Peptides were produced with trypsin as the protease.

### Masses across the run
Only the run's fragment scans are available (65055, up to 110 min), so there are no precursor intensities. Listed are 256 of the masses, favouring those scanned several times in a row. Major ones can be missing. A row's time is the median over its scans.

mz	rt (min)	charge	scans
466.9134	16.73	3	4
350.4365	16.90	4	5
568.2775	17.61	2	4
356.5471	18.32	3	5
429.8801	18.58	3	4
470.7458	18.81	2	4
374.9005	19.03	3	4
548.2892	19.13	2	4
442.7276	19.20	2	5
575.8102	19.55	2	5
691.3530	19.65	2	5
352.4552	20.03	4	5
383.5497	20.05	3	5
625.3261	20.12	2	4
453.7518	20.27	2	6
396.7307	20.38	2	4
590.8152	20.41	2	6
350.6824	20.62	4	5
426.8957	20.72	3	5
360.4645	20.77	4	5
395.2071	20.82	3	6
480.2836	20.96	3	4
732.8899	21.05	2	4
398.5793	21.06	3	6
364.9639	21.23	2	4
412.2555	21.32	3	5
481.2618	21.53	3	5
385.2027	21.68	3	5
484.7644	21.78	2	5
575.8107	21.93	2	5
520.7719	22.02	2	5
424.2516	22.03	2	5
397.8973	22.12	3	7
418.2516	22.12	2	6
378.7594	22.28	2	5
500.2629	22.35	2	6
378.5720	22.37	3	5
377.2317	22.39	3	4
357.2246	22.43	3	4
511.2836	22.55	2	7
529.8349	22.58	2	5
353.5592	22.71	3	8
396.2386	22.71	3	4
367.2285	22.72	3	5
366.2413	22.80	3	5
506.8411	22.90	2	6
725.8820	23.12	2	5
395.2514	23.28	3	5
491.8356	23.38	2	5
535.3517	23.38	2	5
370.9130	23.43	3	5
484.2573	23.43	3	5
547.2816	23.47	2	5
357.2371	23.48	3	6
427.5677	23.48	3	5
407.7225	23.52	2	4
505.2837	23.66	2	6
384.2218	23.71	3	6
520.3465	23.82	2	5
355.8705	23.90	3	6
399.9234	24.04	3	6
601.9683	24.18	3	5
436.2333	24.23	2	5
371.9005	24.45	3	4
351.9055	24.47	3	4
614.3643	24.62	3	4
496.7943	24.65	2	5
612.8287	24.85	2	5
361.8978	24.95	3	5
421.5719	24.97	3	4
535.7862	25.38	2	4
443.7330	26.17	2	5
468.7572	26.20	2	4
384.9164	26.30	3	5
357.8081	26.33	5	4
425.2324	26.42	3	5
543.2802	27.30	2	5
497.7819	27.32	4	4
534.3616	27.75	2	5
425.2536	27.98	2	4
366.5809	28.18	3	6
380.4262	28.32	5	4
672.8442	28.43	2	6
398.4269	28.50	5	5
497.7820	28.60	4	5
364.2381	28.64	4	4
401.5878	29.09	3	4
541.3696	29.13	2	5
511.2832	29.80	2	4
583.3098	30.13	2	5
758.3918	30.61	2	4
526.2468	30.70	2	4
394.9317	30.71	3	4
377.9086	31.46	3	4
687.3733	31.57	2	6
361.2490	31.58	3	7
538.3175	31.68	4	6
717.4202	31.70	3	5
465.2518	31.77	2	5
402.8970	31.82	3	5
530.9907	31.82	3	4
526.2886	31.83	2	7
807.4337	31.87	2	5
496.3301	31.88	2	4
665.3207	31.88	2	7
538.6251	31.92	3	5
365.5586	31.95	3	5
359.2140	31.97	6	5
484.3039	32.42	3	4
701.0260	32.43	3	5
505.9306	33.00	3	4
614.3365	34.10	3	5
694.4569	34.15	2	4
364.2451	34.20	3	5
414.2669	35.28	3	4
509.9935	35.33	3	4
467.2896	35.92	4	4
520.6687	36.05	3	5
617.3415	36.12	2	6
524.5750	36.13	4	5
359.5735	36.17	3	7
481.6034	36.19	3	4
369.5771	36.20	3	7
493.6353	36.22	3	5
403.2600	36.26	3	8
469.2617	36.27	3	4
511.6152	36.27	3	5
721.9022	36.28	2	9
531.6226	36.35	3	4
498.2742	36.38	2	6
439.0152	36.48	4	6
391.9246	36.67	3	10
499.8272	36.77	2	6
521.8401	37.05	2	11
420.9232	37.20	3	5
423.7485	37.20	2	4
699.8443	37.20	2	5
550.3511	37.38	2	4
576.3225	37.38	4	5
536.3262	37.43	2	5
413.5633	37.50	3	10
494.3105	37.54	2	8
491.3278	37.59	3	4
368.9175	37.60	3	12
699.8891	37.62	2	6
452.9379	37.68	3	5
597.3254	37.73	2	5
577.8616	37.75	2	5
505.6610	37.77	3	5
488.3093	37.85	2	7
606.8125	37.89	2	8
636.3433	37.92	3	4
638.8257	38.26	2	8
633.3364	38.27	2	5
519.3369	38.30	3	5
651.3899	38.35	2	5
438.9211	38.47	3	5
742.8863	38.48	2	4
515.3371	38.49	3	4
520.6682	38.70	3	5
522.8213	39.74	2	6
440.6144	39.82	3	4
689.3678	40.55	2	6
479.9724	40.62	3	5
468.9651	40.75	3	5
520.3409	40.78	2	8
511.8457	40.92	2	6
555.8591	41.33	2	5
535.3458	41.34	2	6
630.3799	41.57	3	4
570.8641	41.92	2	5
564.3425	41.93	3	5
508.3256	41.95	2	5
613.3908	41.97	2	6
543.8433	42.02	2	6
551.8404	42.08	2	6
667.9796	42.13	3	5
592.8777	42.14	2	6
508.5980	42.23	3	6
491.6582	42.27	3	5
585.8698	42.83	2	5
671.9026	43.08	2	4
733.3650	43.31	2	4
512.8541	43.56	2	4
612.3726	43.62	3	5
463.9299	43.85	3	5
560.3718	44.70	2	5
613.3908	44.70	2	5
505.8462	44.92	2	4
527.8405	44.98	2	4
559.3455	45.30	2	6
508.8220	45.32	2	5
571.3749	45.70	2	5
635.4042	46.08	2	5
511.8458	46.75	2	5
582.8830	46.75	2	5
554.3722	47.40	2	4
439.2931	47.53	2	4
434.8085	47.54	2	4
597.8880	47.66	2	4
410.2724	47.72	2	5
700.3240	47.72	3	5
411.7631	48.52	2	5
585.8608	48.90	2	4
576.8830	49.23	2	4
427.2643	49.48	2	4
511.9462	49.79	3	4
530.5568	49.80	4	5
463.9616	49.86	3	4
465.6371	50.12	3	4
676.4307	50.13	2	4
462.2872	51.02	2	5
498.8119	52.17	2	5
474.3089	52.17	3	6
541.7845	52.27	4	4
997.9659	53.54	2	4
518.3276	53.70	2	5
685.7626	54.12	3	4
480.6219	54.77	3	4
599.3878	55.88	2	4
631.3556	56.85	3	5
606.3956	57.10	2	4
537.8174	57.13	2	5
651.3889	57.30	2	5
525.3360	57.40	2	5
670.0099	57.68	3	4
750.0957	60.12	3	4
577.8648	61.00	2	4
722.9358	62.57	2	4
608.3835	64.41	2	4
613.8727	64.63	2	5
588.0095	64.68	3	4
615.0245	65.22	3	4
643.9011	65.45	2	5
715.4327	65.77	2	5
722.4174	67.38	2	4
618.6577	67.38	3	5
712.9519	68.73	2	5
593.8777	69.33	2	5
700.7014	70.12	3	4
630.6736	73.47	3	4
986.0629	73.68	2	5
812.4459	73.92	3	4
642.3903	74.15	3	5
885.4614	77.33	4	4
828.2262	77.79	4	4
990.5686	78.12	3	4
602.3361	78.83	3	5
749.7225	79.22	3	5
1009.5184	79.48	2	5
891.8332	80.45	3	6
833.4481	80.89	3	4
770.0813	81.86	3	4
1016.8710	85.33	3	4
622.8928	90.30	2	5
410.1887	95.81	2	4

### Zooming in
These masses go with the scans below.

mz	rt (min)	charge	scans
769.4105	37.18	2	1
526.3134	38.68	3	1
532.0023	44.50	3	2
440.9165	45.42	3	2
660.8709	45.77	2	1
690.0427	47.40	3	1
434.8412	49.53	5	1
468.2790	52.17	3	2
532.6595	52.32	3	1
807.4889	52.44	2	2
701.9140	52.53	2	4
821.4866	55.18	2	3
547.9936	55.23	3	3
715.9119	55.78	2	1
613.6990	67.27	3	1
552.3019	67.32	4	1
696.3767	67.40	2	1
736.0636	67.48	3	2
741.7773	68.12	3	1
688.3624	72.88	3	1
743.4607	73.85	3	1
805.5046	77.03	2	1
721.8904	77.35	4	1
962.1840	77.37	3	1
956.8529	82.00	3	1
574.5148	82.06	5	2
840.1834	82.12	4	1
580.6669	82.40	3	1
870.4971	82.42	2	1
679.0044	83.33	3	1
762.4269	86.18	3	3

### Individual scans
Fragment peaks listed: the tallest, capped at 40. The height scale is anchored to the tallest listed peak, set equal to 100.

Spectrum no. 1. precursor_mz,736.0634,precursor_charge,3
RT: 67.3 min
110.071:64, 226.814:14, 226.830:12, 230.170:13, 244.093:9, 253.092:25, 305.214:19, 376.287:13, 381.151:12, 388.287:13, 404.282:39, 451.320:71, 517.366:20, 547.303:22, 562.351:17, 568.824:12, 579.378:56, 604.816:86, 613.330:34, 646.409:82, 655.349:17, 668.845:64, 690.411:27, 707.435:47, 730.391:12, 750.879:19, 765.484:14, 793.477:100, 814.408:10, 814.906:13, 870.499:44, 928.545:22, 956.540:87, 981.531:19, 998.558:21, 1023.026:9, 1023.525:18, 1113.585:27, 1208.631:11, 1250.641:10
Sequences that fit:
- (+304.21)-VLEFYHDQYQQK(+304.21) (0.99)
Annotated peaks:
y1: 451.32
y2: 579.38
y3: 707.44
y4: 870.50
y5: 998.56
y6: 1113.59
y7: 1250.64
b1: 404.28
b2: 517.37
b3: 646.41
b4: 793.48
b5: 956.54
b6++: 547.30
b7: 1208.63
b7++: 604.82
b8++: 668.85
b10++: 814.41
y2-NH3: 562.35
y3-NH3: 690.41
y5-NH3: 981.53
a1: 376.29
a4: 765.48
a5: 928.55
prec-NH3+++: 730.39
int. DQ: 244.09
int. HD: 253.09
int. HDQ: 381.15
immonium H: 110.07
cleaved tag: 305.21
b10++ M+1: 814.91

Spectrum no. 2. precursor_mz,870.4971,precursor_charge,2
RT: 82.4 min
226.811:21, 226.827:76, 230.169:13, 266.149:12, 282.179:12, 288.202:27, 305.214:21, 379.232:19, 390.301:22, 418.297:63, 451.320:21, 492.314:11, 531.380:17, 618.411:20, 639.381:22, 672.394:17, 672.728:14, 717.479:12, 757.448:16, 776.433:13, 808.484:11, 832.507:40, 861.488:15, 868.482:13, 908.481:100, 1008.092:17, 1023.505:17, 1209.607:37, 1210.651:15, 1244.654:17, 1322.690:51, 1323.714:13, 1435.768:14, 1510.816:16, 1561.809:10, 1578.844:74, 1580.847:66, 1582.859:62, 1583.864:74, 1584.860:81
Sequences that fit:
- (+304.21)-LLSVDYSQIELR (0.99)
Annotated peaks:
y2: 288.20
y7: 908.48
y8: 1023.51
y10: 1209.61
y11: 1322.69
b1: 418.30
b2: 531.38
b3: 618.41
b4: 717.48
b5: 832.51
b8: 1210.65
b10-NH3: 1435.77
a1: 390.30
prec-H2O++: 861.49
cleaved tag: 305.21

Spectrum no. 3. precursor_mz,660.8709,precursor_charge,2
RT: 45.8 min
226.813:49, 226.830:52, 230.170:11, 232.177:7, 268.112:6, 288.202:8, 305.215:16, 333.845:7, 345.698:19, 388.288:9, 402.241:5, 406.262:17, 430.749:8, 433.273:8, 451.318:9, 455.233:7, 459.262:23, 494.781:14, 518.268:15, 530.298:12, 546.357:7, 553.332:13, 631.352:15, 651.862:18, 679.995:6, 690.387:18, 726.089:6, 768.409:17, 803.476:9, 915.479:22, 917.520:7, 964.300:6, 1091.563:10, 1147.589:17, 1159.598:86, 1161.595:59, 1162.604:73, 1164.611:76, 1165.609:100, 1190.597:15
Sequences that fit:
- (+304.21)-TFHLGGAASR (0.50)
- (+304.21)-TFHIGGAASR (0.50)
Annotated peaks, assuming the first:
y6: 518.27
y7: 631.35
y8: 768.41
y9: 915.48
b1: 406.26
b2: 553.33
b3: 690.39
b4: 803.48
b5++: 430.75
b6: 917.52
b6++: 459.26
b7++: 494.78
b8++: 530.30
prec-H2O++: 651.86
cleaved tag: 305.22

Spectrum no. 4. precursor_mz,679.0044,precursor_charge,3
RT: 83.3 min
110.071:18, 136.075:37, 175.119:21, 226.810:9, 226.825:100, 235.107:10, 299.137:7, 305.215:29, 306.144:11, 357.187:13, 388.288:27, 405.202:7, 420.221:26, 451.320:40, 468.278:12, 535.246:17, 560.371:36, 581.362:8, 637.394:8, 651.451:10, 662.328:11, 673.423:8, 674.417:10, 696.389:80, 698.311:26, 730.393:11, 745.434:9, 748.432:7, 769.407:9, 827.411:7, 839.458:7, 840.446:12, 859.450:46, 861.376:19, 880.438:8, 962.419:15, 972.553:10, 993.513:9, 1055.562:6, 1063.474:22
Sequences that fit:
- (+304.21)-YLDYITTYYDTSGR (0.99)
Annotated peaks:
y1: 175.12
y4: 420.22
y5: 535.25
y6: 698.31
y7: 861.38
y8: 962.42
y9: 1063.47
b1: 468.28
b2: 581.36
b3: 696.39
b4: 859.45
immonium Y: 136.08
cleaved tag: 305.22

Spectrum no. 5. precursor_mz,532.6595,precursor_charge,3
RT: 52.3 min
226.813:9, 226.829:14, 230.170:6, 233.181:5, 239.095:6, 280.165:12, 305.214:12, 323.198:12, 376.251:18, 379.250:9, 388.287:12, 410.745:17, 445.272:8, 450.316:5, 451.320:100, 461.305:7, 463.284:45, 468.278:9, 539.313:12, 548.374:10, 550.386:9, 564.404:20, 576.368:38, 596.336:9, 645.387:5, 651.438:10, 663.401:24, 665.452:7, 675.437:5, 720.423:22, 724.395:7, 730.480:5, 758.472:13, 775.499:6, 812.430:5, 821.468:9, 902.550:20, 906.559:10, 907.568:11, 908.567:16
Sequences that fit:
- (+304.21)-ASLSGTQT(-18.01)IK(+304.21) (0.55)
- none of these (0.45)
Annotated peaks:
y1: 451.32
y2: 564.40
y4: 775.50
b1: 376.25
b2: 463.28
b3: 576.37
b4: 663.40
b5: 720.42
b6: 821.47
y4-NH3: 758.47
y4-H2O++: 379.25
b2-H2O: 445.27
b4-H2O: 645.39
a3: 548.37
cleaved tag: 305.21

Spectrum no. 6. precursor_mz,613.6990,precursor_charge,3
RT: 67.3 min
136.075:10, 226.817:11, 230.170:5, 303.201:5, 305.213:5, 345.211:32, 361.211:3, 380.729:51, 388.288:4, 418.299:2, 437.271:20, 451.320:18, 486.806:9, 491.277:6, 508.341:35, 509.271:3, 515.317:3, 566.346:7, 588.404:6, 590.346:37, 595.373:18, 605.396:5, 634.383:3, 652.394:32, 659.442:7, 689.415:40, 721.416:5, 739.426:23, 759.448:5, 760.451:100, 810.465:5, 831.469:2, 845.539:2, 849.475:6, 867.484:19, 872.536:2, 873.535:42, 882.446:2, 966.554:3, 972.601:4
Sequences that fit:
- (+304.21)-GEVVALVGASGSGK(+304.21) (0.99)
Annotated peaks:
y1: 451.32
y2: 508.34
y3: 595.37
y4: 652.39
y5: 739.43
y6: 810.47
y7: 867.48
y8: 966.55
b2: 491.28
b3: 590.35
b4: 689.42
b5: 760.45
b6: 873.54
b7: 972.60
y4-H2O: 634.38
y5-H2O: 721.42
y5-H2O++: 361.21
y7-H2O: 849.48
a6: 845.54
cleaved tag: 305.21

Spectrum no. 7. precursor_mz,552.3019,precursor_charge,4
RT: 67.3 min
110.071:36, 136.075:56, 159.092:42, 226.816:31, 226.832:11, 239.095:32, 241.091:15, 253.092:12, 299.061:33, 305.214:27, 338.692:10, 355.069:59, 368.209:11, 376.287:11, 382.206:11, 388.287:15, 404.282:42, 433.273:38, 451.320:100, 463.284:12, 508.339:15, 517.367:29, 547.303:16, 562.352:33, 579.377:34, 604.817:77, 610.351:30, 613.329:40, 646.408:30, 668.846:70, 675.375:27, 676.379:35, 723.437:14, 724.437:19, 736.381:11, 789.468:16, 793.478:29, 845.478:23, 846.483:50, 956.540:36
Same neutral mass as scan 1, in a different charge state and at about the same time. Recurring here: that scan's b3, b4, b5, b6++, b7++, b8++, y1 and y2.
Sequences that fit:
- (+304.21)-VLEFYHDQYQQK(+304.21) (0.99)
Annotated peaks:
y1: 451.32
y2: 579.38
b1: 404.28
b2: 517.37
b3: 646.41
b4: 793.48
b5: 956.54
b6++: 547.30
b7++: 604.82
b8++: 668.85
y2-NH3: 562.35
a1: 376.29
int. HD: 253.09
immonium H: 110.07
immonium Y: 136.08
cleaved tag: 305.21

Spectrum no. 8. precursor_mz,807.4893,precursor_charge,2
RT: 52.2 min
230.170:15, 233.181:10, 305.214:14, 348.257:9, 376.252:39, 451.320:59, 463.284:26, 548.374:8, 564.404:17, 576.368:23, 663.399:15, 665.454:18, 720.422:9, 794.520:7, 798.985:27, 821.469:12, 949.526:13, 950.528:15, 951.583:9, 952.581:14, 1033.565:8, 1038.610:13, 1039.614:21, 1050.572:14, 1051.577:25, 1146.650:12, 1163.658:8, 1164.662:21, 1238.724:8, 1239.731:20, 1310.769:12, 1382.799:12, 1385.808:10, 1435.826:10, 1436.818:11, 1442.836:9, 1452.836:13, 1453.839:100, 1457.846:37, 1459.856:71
Sequences that fit:
- (+304.21)-ASLSGTQTIK(+304.21) (0.99)
Annotated peaks:
y1: 451.32
y2: 564.40
y3: 665.45
y6: 951.58
y7: 1038.61
y9: 1238.72
b1: 376.25
b2: 463.28
b3: 576.37
b4: 663.40
b5: 720.42
b6: 821.47
b7: 949.53
b8: 1050.57
b9: 1163.66
a1: 348.26
a3: 548.37
cleaved tag: 305.21
b7 M+1: 950.53

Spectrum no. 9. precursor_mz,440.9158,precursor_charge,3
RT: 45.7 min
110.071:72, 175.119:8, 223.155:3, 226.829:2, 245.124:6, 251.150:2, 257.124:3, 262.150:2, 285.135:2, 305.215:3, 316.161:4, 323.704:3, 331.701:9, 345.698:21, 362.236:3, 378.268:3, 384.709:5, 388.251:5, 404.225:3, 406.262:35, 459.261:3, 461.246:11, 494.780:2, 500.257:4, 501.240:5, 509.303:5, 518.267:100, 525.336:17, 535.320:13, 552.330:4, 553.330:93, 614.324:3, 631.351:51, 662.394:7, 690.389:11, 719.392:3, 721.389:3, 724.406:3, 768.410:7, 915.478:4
Sequences that fit:
- (+304.21)-TFHLGGAASR (0.50)
- (+304.21)-TFHIGGAASR (0.50)
Annotated peaks, assuming the first:
y1: 175.12
y2: 262.15
y4: 404.23
y5: 461.25
y6: 518.27
y7: 631.35
y8: 768.41
y8++: 384.71
y9: 915.48
b1: 406.26
b2: 553.33
b3: 690.39
b3++: 345.70
b6++: 459.26
b7++: 494.78
y2-NH3: 245.12
y3-NH3: 316.16
y6-H2O: 500.26
y6-NH3: 501.24
y7-NH3: 614.32
b2-H2O: 535.32
a1: 378.27
a2: 525.34
a3: 662.39
int. HL-CO: 223.16
int. HL: 251.15
int. GGAA: 257.12
int. FH: 285.14
immonium H: 110.07
cleaved tag: 305.22

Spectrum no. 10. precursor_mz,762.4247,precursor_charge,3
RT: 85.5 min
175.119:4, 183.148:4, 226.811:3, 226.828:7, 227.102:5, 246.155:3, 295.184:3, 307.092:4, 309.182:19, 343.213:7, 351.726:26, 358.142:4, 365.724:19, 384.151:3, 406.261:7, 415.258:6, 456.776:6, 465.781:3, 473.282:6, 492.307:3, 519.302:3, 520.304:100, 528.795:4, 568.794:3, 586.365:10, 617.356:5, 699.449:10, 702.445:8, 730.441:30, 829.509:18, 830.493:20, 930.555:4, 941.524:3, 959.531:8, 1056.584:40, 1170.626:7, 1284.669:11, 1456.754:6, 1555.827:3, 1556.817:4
Sequences that fit:
- (+304.21)-TNPIVTANNPEMLLNLAR (0.99)
Annotated peaks:
y1: 175.12
y2: 246.16
y4: 473.28
y5: 586.37
y6: 699.45
y7: 830.49
y8: 959.53
y9: 1056.58
y9++: 528.80
y10: 1170.63
y11: 1284.67
y13: 1456.75
y14: 1555.83
b1: 406.26
b2: 520.30
b3: 617.36
b4: 730.44
b5: 829.51
b6: 930.56
y8-H2O: 941.52
a2: 492.31
a4: 702.45
int. PE: 227.10
int. PEM: 358.14

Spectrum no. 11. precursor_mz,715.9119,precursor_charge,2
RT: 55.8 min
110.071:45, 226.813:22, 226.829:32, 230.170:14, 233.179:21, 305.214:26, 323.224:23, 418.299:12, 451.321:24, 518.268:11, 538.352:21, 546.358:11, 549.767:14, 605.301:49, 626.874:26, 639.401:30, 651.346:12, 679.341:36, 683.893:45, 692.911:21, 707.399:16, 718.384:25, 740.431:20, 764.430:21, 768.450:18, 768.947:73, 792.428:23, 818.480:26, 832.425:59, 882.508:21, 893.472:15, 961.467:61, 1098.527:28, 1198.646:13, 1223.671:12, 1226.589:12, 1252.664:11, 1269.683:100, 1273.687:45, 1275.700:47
Sequences that fit:
- (+304.21)-T(+27.99)MNITSK(+304.21) (0.85)
- none of these (0.15)
Annotated peaks:
y1: 451.32
y2: 538.35
y3: 639.40
b3: 679.34
b4: 792.43
b5: 893.47
a3: 651.35
a4: 764.43
prec-NH3++: 707.40
cleaved tag: 305.21

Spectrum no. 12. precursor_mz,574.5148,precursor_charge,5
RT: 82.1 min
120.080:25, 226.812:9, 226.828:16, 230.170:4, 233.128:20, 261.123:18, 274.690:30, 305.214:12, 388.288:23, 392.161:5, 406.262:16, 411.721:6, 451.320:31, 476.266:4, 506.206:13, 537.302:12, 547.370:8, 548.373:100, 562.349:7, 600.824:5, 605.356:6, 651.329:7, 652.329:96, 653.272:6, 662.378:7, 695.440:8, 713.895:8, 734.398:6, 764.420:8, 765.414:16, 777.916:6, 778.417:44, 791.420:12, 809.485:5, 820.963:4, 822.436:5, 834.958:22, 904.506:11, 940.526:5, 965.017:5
Sequences that fit:
- (+304.21)-TMDIGGDK(+304.21)ELPYMNFPK(+304.21) (0.99)
Annotated peaks:
y1: 451.32
y2: 548.37
y2++: 274.69
y3: 695.44
y4: 809.49
y5: 940.53
y7++: 600.82
b1: 406.26
b2: 537.30
b3: 652.33
b4: 765.41
b5: 822.44
b8++: 713.90
b9++: 778.42
b10++: 834.96
b12++: 965.02
int. PY-CO: 233.13
int. PY: 261.12
int. PYM: 392.16
int. PYMN: 506.21
int. K(+304.21)E: 562.35
int. GDK(+304.21): 605.36
int. PYMNF: 653.27
int. GGDK(+304.21): 662.38
int. GDK(+304.21)E: 734.40
immonium F: 120.08
cleaved tag: 305.21

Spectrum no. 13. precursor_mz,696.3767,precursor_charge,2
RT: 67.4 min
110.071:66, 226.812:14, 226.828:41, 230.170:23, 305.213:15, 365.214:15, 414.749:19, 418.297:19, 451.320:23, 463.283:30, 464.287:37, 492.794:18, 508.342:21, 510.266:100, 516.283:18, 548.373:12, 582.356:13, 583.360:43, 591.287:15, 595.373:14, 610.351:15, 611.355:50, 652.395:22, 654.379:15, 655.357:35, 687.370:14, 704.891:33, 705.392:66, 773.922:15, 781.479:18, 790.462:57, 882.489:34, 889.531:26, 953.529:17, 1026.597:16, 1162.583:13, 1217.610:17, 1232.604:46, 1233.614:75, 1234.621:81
Sequences that fit:
- (+304.21)-TTFLDAYTR (0.45)
- none of these (0.55)
Annotated peaks:
y4: 510.27
b3: 654.38
b5: 882.49
b6: 953.53
prec-H2O++: 687.37
cleaved tag: 305.21

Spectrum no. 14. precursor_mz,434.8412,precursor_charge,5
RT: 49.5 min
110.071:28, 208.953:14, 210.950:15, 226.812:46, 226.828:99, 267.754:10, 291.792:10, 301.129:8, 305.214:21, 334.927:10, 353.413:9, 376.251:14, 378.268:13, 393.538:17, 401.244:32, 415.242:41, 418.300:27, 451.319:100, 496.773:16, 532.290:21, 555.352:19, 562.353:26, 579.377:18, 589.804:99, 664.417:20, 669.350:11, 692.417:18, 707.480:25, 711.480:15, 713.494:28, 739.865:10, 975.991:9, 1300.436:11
Sequences that fit:
- (+304.21)-IHHHYADWNLQK(+304.21) (0.99)
Annotated peaks:
y1: 451.32
y2: 579.38
b1: 418.30
b2: 555.35
b3: 692.42
b4++: 415.24
b5++: 496.77
b6++: 532.29
b7++: 589.80
b7+++: 393.54
b9++: 739.87
y2-NH3: 562.35
a3: 664.42
int. HY: 301.13
immonium H: 110.07
cleaved tag: 305.21

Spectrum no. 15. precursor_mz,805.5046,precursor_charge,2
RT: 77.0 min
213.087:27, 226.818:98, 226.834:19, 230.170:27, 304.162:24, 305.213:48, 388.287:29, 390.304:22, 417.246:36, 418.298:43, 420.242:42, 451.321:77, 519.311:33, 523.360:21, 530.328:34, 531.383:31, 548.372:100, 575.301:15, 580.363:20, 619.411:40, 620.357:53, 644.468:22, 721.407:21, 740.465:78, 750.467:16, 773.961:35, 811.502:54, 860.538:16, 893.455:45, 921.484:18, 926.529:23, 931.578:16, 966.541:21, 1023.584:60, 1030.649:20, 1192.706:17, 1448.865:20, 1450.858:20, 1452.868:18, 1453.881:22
Sequences that fit:
- (+304.21)-ILLSEAVEK(+304.21) (0.99)
Annotated peaks:
y1: 451.32
y2: 580.36
y4: 750.47
y6: 966.54
y8: 1192.71
b1: 418.30
b2: 531.38
b3: 644.47
b5: 860.54
b6: 931.58
b7: 1030.65
a1: 390.30
cleaved tag: 305.21

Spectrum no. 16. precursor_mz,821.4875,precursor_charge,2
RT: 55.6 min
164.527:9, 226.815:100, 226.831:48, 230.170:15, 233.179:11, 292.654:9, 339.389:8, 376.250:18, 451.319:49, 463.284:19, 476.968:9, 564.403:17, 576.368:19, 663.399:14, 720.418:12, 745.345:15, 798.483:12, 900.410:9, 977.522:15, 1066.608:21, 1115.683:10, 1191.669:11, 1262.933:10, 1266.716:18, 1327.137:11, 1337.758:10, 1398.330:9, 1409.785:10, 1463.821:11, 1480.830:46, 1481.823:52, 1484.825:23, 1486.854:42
Against scan 8, the neutral mass is about 28.00 Da heavier. Recurring here: scan 8's b1, b2, b3, b4, b5, y1 and y2. Moved by the same mass: scan 8's b7 to 977.52, b9 to 1191.67, y7 to 1066.61, y9 to 1266.72.
Sequences that fit:
- (+304.21)-ASLSGT(+27.99)QTIK(+304.21) (0.85)
- none of these (0.15)
Annotated peaks:
y1: 451.32
y2: 564.40
y7: 1066.61
y9: 1266.72
b1: 376.25
b2: 463.28
b3: 576.37
b4: 663.40
b5: 720.42
b7: 977.52
b9: 1191.67

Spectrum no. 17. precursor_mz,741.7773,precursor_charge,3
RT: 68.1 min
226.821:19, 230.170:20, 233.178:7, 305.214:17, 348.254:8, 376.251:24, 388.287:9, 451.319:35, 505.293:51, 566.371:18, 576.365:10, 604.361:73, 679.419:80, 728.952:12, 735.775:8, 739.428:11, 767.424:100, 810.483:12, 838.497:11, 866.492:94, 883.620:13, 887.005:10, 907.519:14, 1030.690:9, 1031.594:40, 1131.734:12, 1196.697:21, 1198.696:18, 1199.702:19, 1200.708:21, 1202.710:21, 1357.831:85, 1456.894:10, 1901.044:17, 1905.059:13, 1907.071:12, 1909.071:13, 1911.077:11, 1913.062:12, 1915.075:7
Sequences that fit:
- (+304.21)-AEVYVPETFK(+304.21)K(+304.21) (0.99)
Annotated peaks:
y1: 451.32
y2: 883.62
y3: 1030.69
y4: 1131.73
y4++: 566.37
y6: 1357.83
y6++: 679.42
y7: 1456.89
y7++: 728.95
y8++: 810.48
b1: 376.25
b2: 505.29
b3: 604.36
b4: 767.42
b5: 866.49
b10++: 887.01
a1: 348.25
a3: 576.37
a4: 739.43
a5: 838.50
prec-H2O+++: 735.78
int. PETFK(+304.21): 907.52
cleaved tag: 305.21

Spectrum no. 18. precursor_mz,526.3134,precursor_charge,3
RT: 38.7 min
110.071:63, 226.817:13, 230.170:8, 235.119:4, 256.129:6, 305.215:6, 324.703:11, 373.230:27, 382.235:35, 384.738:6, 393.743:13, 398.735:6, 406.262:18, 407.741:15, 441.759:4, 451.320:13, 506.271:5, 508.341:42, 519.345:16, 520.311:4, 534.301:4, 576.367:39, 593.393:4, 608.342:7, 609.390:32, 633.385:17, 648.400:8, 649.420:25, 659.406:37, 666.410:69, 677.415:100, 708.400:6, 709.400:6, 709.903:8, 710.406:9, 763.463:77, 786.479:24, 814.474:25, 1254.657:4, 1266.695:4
Sequences that fit:
- (+304.21)-TLGTHPGTGK(+304.21) (0.99)
Annotated peaks:
y1: 451.32
y2: 508.34
y3: 609.39
y4: 666.41
y5: 763.46
y5++: 382.24
b1: 406.26
b2: 519.35
b3: 576.37
b4: 677.42
b5: 814.47
b5++: 407.74
y4-H2O: 648.40
y4-H2O++: 324.70
y5-H2O++: 373.23
y6-H2O++: 441.76
b4-H2O: 659.41
b5-H2O++: 398.74
a4: 649.42
a5: 786.48
prec-H2O+++: 520.31
int. HP: 235.12
int. PGT: 256.13
immonium H: 110.07
cleaved tag: 305.22

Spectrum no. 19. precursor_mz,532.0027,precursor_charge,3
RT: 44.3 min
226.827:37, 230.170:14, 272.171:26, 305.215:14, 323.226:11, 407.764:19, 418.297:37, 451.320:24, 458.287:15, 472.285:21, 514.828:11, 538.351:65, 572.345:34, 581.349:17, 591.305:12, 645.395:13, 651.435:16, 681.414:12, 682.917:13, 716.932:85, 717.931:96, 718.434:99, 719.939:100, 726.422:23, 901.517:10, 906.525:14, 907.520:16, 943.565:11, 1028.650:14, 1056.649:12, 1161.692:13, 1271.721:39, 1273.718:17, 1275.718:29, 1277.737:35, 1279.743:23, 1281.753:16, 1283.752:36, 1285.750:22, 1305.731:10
Sequences that fit:
- (+304.21)-RQPGVTISK(+304.21) (0.90)
Annotated peaks:
y1: 451.32
y2: 538.35
y3: 651.44
b6: 943.57
b6++: 472.29
b7: 1056.65
b8++: 572.35
b4-NH3: 726.42
a7: 1028.65
cleaved tag: 305.22

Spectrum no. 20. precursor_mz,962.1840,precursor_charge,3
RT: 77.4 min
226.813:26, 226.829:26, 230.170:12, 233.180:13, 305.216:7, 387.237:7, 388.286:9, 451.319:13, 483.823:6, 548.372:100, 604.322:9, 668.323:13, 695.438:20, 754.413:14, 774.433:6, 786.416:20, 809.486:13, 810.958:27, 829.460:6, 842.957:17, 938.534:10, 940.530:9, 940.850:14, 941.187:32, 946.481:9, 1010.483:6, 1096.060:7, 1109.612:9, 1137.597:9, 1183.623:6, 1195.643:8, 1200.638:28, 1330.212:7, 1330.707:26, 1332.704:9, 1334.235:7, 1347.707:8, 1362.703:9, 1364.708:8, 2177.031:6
Against scan 12, the neutral mass is about 15.99 Da heavier. Shared peaks include that scan's y1, y2, y3, y4 and y5. Moved by the same mass, divided by the ion's charge: scan 12's b3 to 668.32, b9++ to 786.42, b10++ to 842.96.
Sequences that fit:
- (+304.21)-TM(+15.99)DIGGDK(+304.21)ELPYMNFPK(+304.21) (0.99)
Annotated peaks:
y1: 451.32
y2: 548.37
y3: 695.44
y4: 809.49
y5: 940.53
y7: 1200.64
b3: 668.32
b7: 1010.48
b9++: 786.42
b10++: 842.96
y7-NH3: 1183.62
b3-CH4SO: 604.32
b5-CH4SO: 774.43
b7-CH4SO: 946.48
prec-CH4SO+++: 940.85
cleaved tag: 305.22
prec-CH4SO+++ M+1: 941.19

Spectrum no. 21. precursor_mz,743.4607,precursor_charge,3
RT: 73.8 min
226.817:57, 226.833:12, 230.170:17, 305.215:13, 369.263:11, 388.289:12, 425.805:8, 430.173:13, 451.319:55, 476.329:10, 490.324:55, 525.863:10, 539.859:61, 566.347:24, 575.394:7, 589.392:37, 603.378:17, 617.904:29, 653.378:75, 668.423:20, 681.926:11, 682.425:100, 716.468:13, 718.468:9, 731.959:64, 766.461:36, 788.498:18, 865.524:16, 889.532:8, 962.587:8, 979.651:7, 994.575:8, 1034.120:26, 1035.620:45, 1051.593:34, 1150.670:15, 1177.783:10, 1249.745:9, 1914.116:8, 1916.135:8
Sequences that fit:
- (+304.21)-K(+304.21)IEVVGEVISDK(+304.21) (0.99)
Annotated peaks:
y1: 451.32
y2: 566.35
y3: 653.38
y4: 766.46
y5: 865.52
y6: 994.58
y7: 1051.59
y8: 1150.67
y9: 1249.75
b1++: 369.26
b2++: 425.81
b3: 979.65
b3++: 490.32
b4++: 539.86
b5: 1177.78
b5++: 589.39
b6++: 617.90
b7++: 682.43
b8++: 731.96
b9++: 788.50
b11++: 889.53
cleaved tag: 305.22

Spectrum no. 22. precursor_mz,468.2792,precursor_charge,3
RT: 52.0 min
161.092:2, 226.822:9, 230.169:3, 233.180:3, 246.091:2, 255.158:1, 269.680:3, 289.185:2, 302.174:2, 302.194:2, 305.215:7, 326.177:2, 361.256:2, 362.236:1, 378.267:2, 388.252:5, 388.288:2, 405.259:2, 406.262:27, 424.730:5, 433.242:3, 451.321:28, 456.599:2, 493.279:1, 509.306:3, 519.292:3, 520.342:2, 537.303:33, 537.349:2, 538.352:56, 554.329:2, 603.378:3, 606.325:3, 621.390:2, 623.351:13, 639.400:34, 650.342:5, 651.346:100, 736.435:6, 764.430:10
Relative to scan 11, the neutral mass is about 27.99 Da lighter. Recurring here: that scan's y1, y2 and y3. Shifted by that mass: that scan's b3 to 651.35, b4 to 764.43.
Sequences that fit:
- (+304.21)-TMNITSK(+304.21) (0.99)
Annotated peaks:
y1: 451.32
y2: 538.35
y2++: 269.68
y3: 639.40
b1: 406.26
b2: 537.30
b3: 651.35
b4: 764.43
y2-H2O: 520.34
y3-H2O: 621.39
b2-H2O: 519.29
a1: 378.27
a2: 509.31
a3: 623.35
a4: 736.44
int. MN: 246.09
cleaved tag: 305.22

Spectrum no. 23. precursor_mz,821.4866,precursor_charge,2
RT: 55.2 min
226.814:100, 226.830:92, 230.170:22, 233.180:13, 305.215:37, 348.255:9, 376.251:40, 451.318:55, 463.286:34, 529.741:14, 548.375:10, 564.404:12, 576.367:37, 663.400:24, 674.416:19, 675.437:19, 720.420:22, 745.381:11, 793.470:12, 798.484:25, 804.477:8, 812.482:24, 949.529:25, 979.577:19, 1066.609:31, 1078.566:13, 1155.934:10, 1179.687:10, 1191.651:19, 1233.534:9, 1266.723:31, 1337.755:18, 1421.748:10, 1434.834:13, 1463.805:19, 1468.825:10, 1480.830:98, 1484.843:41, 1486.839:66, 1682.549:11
Same precursor as scan 16 and at about the same time. A modification may sit on another residue here, which would move the fragments between the two sites. Shared peaks include that scan's b3, b4, b5, b9, y1, y2, y7 and y9.
Sequences that fit:
- (+304.21)-ASLSGTQT(+27.99)IK(+304.21) (0.90)
Annotated peaks:
y1: 451.32
y2: 564.40
y6: 979.58
y7: 1066.61
y8: 1179.69
y9: 1266.72
b1: 376.25
b2: 463.29
b3: 576.37
b4: 663.40
b5: 720.42
b7: 949.53
b8: 1078.57
b9: 1191.65
y3-H2O: 675.44
y4-NH3: 804.48
a1: 348.26
a3: 548.38
prec-H2O++: 812.48
cleaved tag: 305.22

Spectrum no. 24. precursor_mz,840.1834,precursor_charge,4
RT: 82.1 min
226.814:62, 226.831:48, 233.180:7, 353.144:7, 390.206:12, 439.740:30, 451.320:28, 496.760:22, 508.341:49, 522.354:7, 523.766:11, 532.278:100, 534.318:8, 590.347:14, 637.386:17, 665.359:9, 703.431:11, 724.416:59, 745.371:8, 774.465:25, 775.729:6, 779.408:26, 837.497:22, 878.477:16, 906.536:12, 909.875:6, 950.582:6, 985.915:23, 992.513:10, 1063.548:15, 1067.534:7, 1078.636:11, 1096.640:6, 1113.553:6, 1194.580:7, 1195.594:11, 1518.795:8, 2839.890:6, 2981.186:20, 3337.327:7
Sequences that fit:
- (+304.21)-ATGMNVNAMLSGPM(+15.99)GGDQQVGALISEGK(+304.21) (0.90)
- (+304.21)-ATGMNVNAM(+15.99)LSGPMGGDQQVGALISEGK(+304.21) (0.10)
Annotated peaks, assuming the first:
y1: 451.32
y2: 508.34
y3: 637.39
y4: 724.42
y5: 837.50
y6: 950.58
y8: 1078.64
b3: 534.32
b4: 665.36
b5: 779.41
b6: 878.48
b7: 992.51
b8: 1063.55
b9: 1194.58

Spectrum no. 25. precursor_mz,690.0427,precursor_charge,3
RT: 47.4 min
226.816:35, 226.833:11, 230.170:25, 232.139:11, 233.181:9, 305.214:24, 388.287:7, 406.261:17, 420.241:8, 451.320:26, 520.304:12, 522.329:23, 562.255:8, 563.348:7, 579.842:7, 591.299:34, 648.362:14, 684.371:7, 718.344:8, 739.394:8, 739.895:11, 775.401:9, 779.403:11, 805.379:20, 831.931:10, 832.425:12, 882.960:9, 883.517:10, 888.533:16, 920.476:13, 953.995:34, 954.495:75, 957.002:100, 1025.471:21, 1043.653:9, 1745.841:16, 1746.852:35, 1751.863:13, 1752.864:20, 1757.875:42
Sequences that fit:
- (+304.21)-TNAGMMDC(+57.02)K(+304.21)K(+304.21) (0.99)
Annotated peaks:
y1: 451.32
y3: 1043.65
y3++: 522.33
y4++: 579.84
y7++: 739.39
y9++: 831.93
b1: 406.26
b2: 520.30
b4: 648.36
b5: 779.40
b7: 1025.47
a3: 563.35
prec-NH3+++: 684.37
cleaved tag: 305.21
y7++ M+1: 739.90

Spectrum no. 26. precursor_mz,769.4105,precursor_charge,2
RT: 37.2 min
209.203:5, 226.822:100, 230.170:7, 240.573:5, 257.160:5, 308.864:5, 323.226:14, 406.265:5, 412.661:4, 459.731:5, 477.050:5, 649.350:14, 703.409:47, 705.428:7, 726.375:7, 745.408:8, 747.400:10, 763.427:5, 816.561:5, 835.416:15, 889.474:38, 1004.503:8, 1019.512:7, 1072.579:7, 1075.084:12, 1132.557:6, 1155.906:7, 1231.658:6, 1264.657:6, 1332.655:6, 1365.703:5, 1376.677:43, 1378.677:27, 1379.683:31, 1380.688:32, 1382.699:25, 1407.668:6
Sequences that fit:
- (+304.21)-TQDADTTVQVR (0.99)
Annotated peaks:
y6: 703.41
y8: 889.47
y9: 1004.50
y10: 1132.56
b1: 406.27
b3: 649.35
b5: 835.42
b9: 1264.66
y2-NH3: 257.16
b7-H2O: 1019.51

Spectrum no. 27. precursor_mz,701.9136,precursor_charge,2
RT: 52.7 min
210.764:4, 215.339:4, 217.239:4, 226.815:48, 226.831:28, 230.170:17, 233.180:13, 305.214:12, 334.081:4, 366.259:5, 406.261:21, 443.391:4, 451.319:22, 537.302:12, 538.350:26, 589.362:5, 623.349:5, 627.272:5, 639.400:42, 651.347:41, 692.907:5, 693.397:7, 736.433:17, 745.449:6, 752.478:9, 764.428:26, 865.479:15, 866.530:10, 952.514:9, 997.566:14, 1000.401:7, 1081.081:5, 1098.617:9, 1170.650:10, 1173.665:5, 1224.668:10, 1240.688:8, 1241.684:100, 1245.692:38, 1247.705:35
The same neutral mass as scan 22, in a different charge state. The peaks in common include scan 22's b1, b2, b3, b4, y1, y2 and y3.
Sequences that fit:
- (+304.21)-TMNITSK(+304.21) (0.99)
Annotated peaks:
y1: 451.32
y2: 538.35
y3: 639.40
y4: 752.48
y5: 866.53
y6: 997.57
b1: 406.26
b2: 537.30
b3: 651.35
b4: 764.43
b5: 865.48
b6: 952.51
a3: 623.35
a4: 736.43
prec-H2O++: 692.91
prec-NH3++: 693.40
cleaved tag: 305.21

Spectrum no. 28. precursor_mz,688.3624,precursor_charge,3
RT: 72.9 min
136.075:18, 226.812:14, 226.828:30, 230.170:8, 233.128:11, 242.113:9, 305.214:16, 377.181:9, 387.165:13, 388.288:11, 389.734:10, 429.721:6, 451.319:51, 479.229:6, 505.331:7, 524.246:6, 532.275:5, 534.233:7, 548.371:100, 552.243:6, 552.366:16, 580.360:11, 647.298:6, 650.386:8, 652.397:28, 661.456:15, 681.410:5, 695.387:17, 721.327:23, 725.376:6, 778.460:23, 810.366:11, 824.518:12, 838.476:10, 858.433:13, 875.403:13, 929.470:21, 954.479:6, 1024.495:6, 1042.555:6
Sequences that fit:
- (+304.21)-SLFWQDGM(+15.99)PETK(+304.21) (0.99)
Annotated peaks:
y1: 451.32
y2: 552.37
y3: 681.41
y4: 778.46
y4++: 389.73
b2: 505.33
b3: 652.40
b4: 838.48
cleaved tag: 305.21

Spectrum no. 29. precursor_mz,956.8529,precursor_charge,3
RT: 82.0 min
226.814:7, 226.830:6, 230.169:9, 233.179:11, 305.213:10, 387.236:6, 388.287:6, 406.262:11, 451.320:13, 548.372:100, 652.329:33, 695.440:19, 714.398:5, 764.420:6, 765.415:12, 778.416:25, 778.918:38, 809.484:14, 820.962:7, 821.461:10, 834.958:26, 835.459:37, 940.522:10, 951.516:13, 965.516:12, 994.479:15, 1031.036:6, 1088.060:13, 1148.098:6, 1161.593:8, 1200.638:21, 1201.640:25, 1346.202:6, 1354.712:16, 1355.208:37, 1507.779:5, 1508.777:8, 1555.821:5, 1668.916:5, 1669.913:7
The same neutral mass as scan 12, in a different charge state and at about the same time. Shared peaks include scan 12's b4, b9++, b10++, y1, y2, y3, y4 and y5.
Sequences that fit:
- (+304.21)-TMDIGGDK(+304.21)ELPYMNFPK(+304.21) (0.99)
Annotated peaks:
y1: 451.32
y2: 548.37
y3: 695.44
y4: 809.48
y5: 940.52
y7: 1200.64
b1: 406.26
b3: 652.33
b4: 765.42
b7: 994.48
b9: 1555.82
b9++: 778.42
b10: 1668.92
b10++: 834.96
cleaved tag: 305.21
b9++ M+1: 778.92
b10++ M+1: 835.46
y7 M+1: 1201.64
b10 M+1: 1669.91

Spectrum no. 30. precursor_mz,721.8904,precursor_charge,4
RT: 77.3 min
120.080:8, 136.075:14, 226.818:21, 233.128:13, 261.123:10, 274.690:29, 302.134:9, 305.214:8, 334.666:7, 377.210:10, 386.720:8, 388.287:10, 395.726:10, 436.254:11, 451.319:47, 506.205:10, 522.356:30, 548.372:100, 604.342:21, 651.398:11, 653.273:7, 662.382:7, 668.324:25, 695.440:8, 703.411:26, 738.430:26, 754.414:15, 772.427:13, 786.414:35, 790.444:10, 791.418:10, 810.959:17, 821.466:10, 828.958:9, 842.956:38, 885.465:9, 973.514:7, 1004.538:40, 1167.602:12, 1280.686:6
Same neutral mass as scan 20, at another charge and at about the same time. Recurring here: that scan's b3, b9++, b10++, y1, y2 and y3.
Sequences that fit:
- (+304.21)-TM(+15.99)DIGGDK(+304.21)ELPYMNFPK(+304.21) (0.90)
Annotated peaks:
y1: 451.32
y2: 548.37
y2++: 274.69
y3: 695.44
b3: 668.32
b9++: 786.41
b10++: 842.96
int. PY-CO: 233.13
int. PY: 261.12
int. PYMN: 506.21
int. PYMNF: 653.27
int. GGDK(+304.21): 662.38
immonium F: 120.08
immonium Y: 136.08
cleaved tag: 305.21

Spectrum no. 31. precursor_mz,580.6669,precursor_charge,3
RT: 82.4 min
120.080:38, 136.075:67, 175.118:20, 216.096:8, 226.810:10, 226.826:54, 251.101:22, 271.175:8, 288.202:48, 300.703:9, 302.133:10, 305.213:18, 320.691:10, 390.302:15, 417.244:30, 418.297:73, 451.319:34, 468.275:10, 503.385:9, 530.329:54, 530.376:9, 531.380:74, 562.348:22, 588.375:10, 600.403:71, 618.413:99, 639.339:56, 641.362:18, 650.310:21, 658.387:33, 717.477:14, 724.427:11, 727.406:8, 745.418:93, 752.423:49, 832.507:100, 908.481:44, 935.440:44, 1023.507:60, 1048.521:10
Same neutral mass as scan 2, at another charge and at about the same time. Recurring here: scan 2's b1, b2, b3, b4, b5, y2, y7 and y8.
Sequences that fit:
- (+304.21)-LLSVDYSQIELR (0.99)
Annotated peaks:
y1: 175.12
y2: 288.20
y3: 417.24
y4: 530.33
y5: 658.39
y6: 745.42
y7: 908.48
y8: 1023.51
b1: 418.30
b2: 531.38
b3: 618.41
b4: 717.48
b5: 832.51
y2-NH3: 271.18
y5-NH3: 641.36
y5-H2O++: 320.69
y6-H2O: 727.41
b3-H2O: 600.40
a1: 390.30
a2: 503.39
int. SQ: 216.10
int. YS: 251.10
int. SVD: 302.13
immonium Y: 136.08
cleaved tag: 305.21

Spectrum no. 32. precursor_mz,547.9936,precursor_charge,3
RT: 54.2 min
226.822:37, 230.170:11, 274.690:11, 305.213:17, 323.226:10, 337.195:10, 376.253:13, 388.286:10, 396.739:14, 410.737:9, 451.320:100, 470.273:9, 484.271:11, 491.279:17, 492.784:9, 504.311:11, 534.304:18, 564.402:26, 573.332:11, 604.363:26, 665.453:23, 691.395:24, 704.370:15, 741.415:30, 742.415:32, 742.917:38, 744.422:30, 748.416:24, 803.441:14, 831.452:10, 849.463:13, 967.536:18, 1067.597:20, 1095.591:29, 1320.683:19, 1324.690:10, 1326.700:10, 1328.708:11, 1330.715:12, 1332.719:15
Same neutral mass as scan 23, in a different charge state. A modification may sit on another residue here, which would move the fragments between the two sites. Shared peaks include that scan's b1, y1 and y2.
Sequences that fit:
- (+304.21)-AS(+27.99)LSGTQTIK(+304.21) (0.90)
Annotated peaks:
y1: 451.32
y2: 564.40
y3: 665.45
b1: 376.25
b2: 491.28
b3: 604.36
b4: 691.40
b5: 748.42
b6: 849.46
b6-H2O: 831.45
cleaved tag: 305.21

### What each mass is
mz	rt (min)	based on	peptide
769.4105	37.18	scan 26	(+304.21)-TQDADTTVQVR
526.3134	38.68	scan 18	(+304.21)-TLGTHPGTGK(+304.21)
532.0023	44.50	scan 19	(+304.21)-RQPGVTISK(+304.21)
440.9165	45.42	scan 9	(+304.21)-TFHLGGAASR (I or L uncertain)
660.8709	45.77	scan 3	(+304.21)-TFHLGGAASR (I or L uncertain)
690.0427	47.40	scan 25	(+304.21)-TNAGMMDC(+57.02)K(+304.21)K(+304.21)
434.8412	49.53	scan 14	(+304.21)-IHHHYADWNLQK(+304.21)
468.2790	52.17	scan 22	(+304.21)-TMNITSK(+304.21)
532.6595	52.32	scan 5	(+304.21)-ASLSGTQT(-18.01)IK(+304.21) (uncertain)
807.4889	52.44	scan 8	(+304.21)-ASLSGTQTIK(+304.21)
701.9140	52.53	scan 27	(+304.21)-TMNITSK(+304.21)
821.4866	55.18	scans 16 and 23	(+304.21)-ASLSGTQT(+27.99)IK(+304.21)
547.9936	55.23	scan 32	(+304.21)-AS(+27.99)LSGTQTIK(+304.21)
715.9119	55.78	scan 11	(+304.21)-T(+27.99)MNITSK(+304.21)
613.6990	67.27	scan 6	(+304.21)-GEVVALVGASGSGK(+304.21)
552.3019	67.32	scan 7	(+304.21)-VLEFYHDQYQQK(+304.21)
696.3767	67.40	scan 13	(+304.21)-TTFLDAYTR (only a guess)
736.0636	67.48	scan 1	(+304.21)-VLEFYHDQYQQK(+304.21)
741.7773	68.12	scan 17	(+304.21)-AEVYVPETFK(+304.21)K(+304.21)
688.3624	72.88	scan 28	(+304.21)-SLFWQDGM(+15.99)PETK(+304.21)
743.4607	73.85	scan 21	(+304.21)-K(+304.21)IEVVGEVISDK(+304.21)
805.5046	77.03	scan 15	(+304.21)-ILLSEAVEK(+304.21)
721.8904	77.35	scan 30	(+304.21)-TM(+15.99)DIGGDK(+304.21)ELPYMNFPK(+304.21)
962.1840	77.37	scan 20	(+304.21)-TM(+15.99)DIGGDK(+304.21)ELPYMNFPK(+304.21)
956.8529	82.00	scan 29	(+304.21)-TMDIGGDK(+304.21)ELPYMNFPK(+304.21)
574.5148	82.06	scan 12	(+304.21)-TMDIGGDK(+304.21)ELPYMNFPK(+304.21)
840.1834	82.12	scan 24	(+304.21)-ATGMNVNAMLSGPM(+15.99)GGDQQVGALISEGK(+304.21) (site uncertain)
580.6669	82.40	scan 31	(+304.21)-LLSVDYSQIELR
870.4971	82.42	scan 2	(+304.21)-LLSVDYSQIELR
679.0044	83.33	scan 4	(+304.21)-YLDYITTYYDTSGR
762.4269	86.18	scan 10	(+304.21)-TNPIVTANNPEMLLNLAR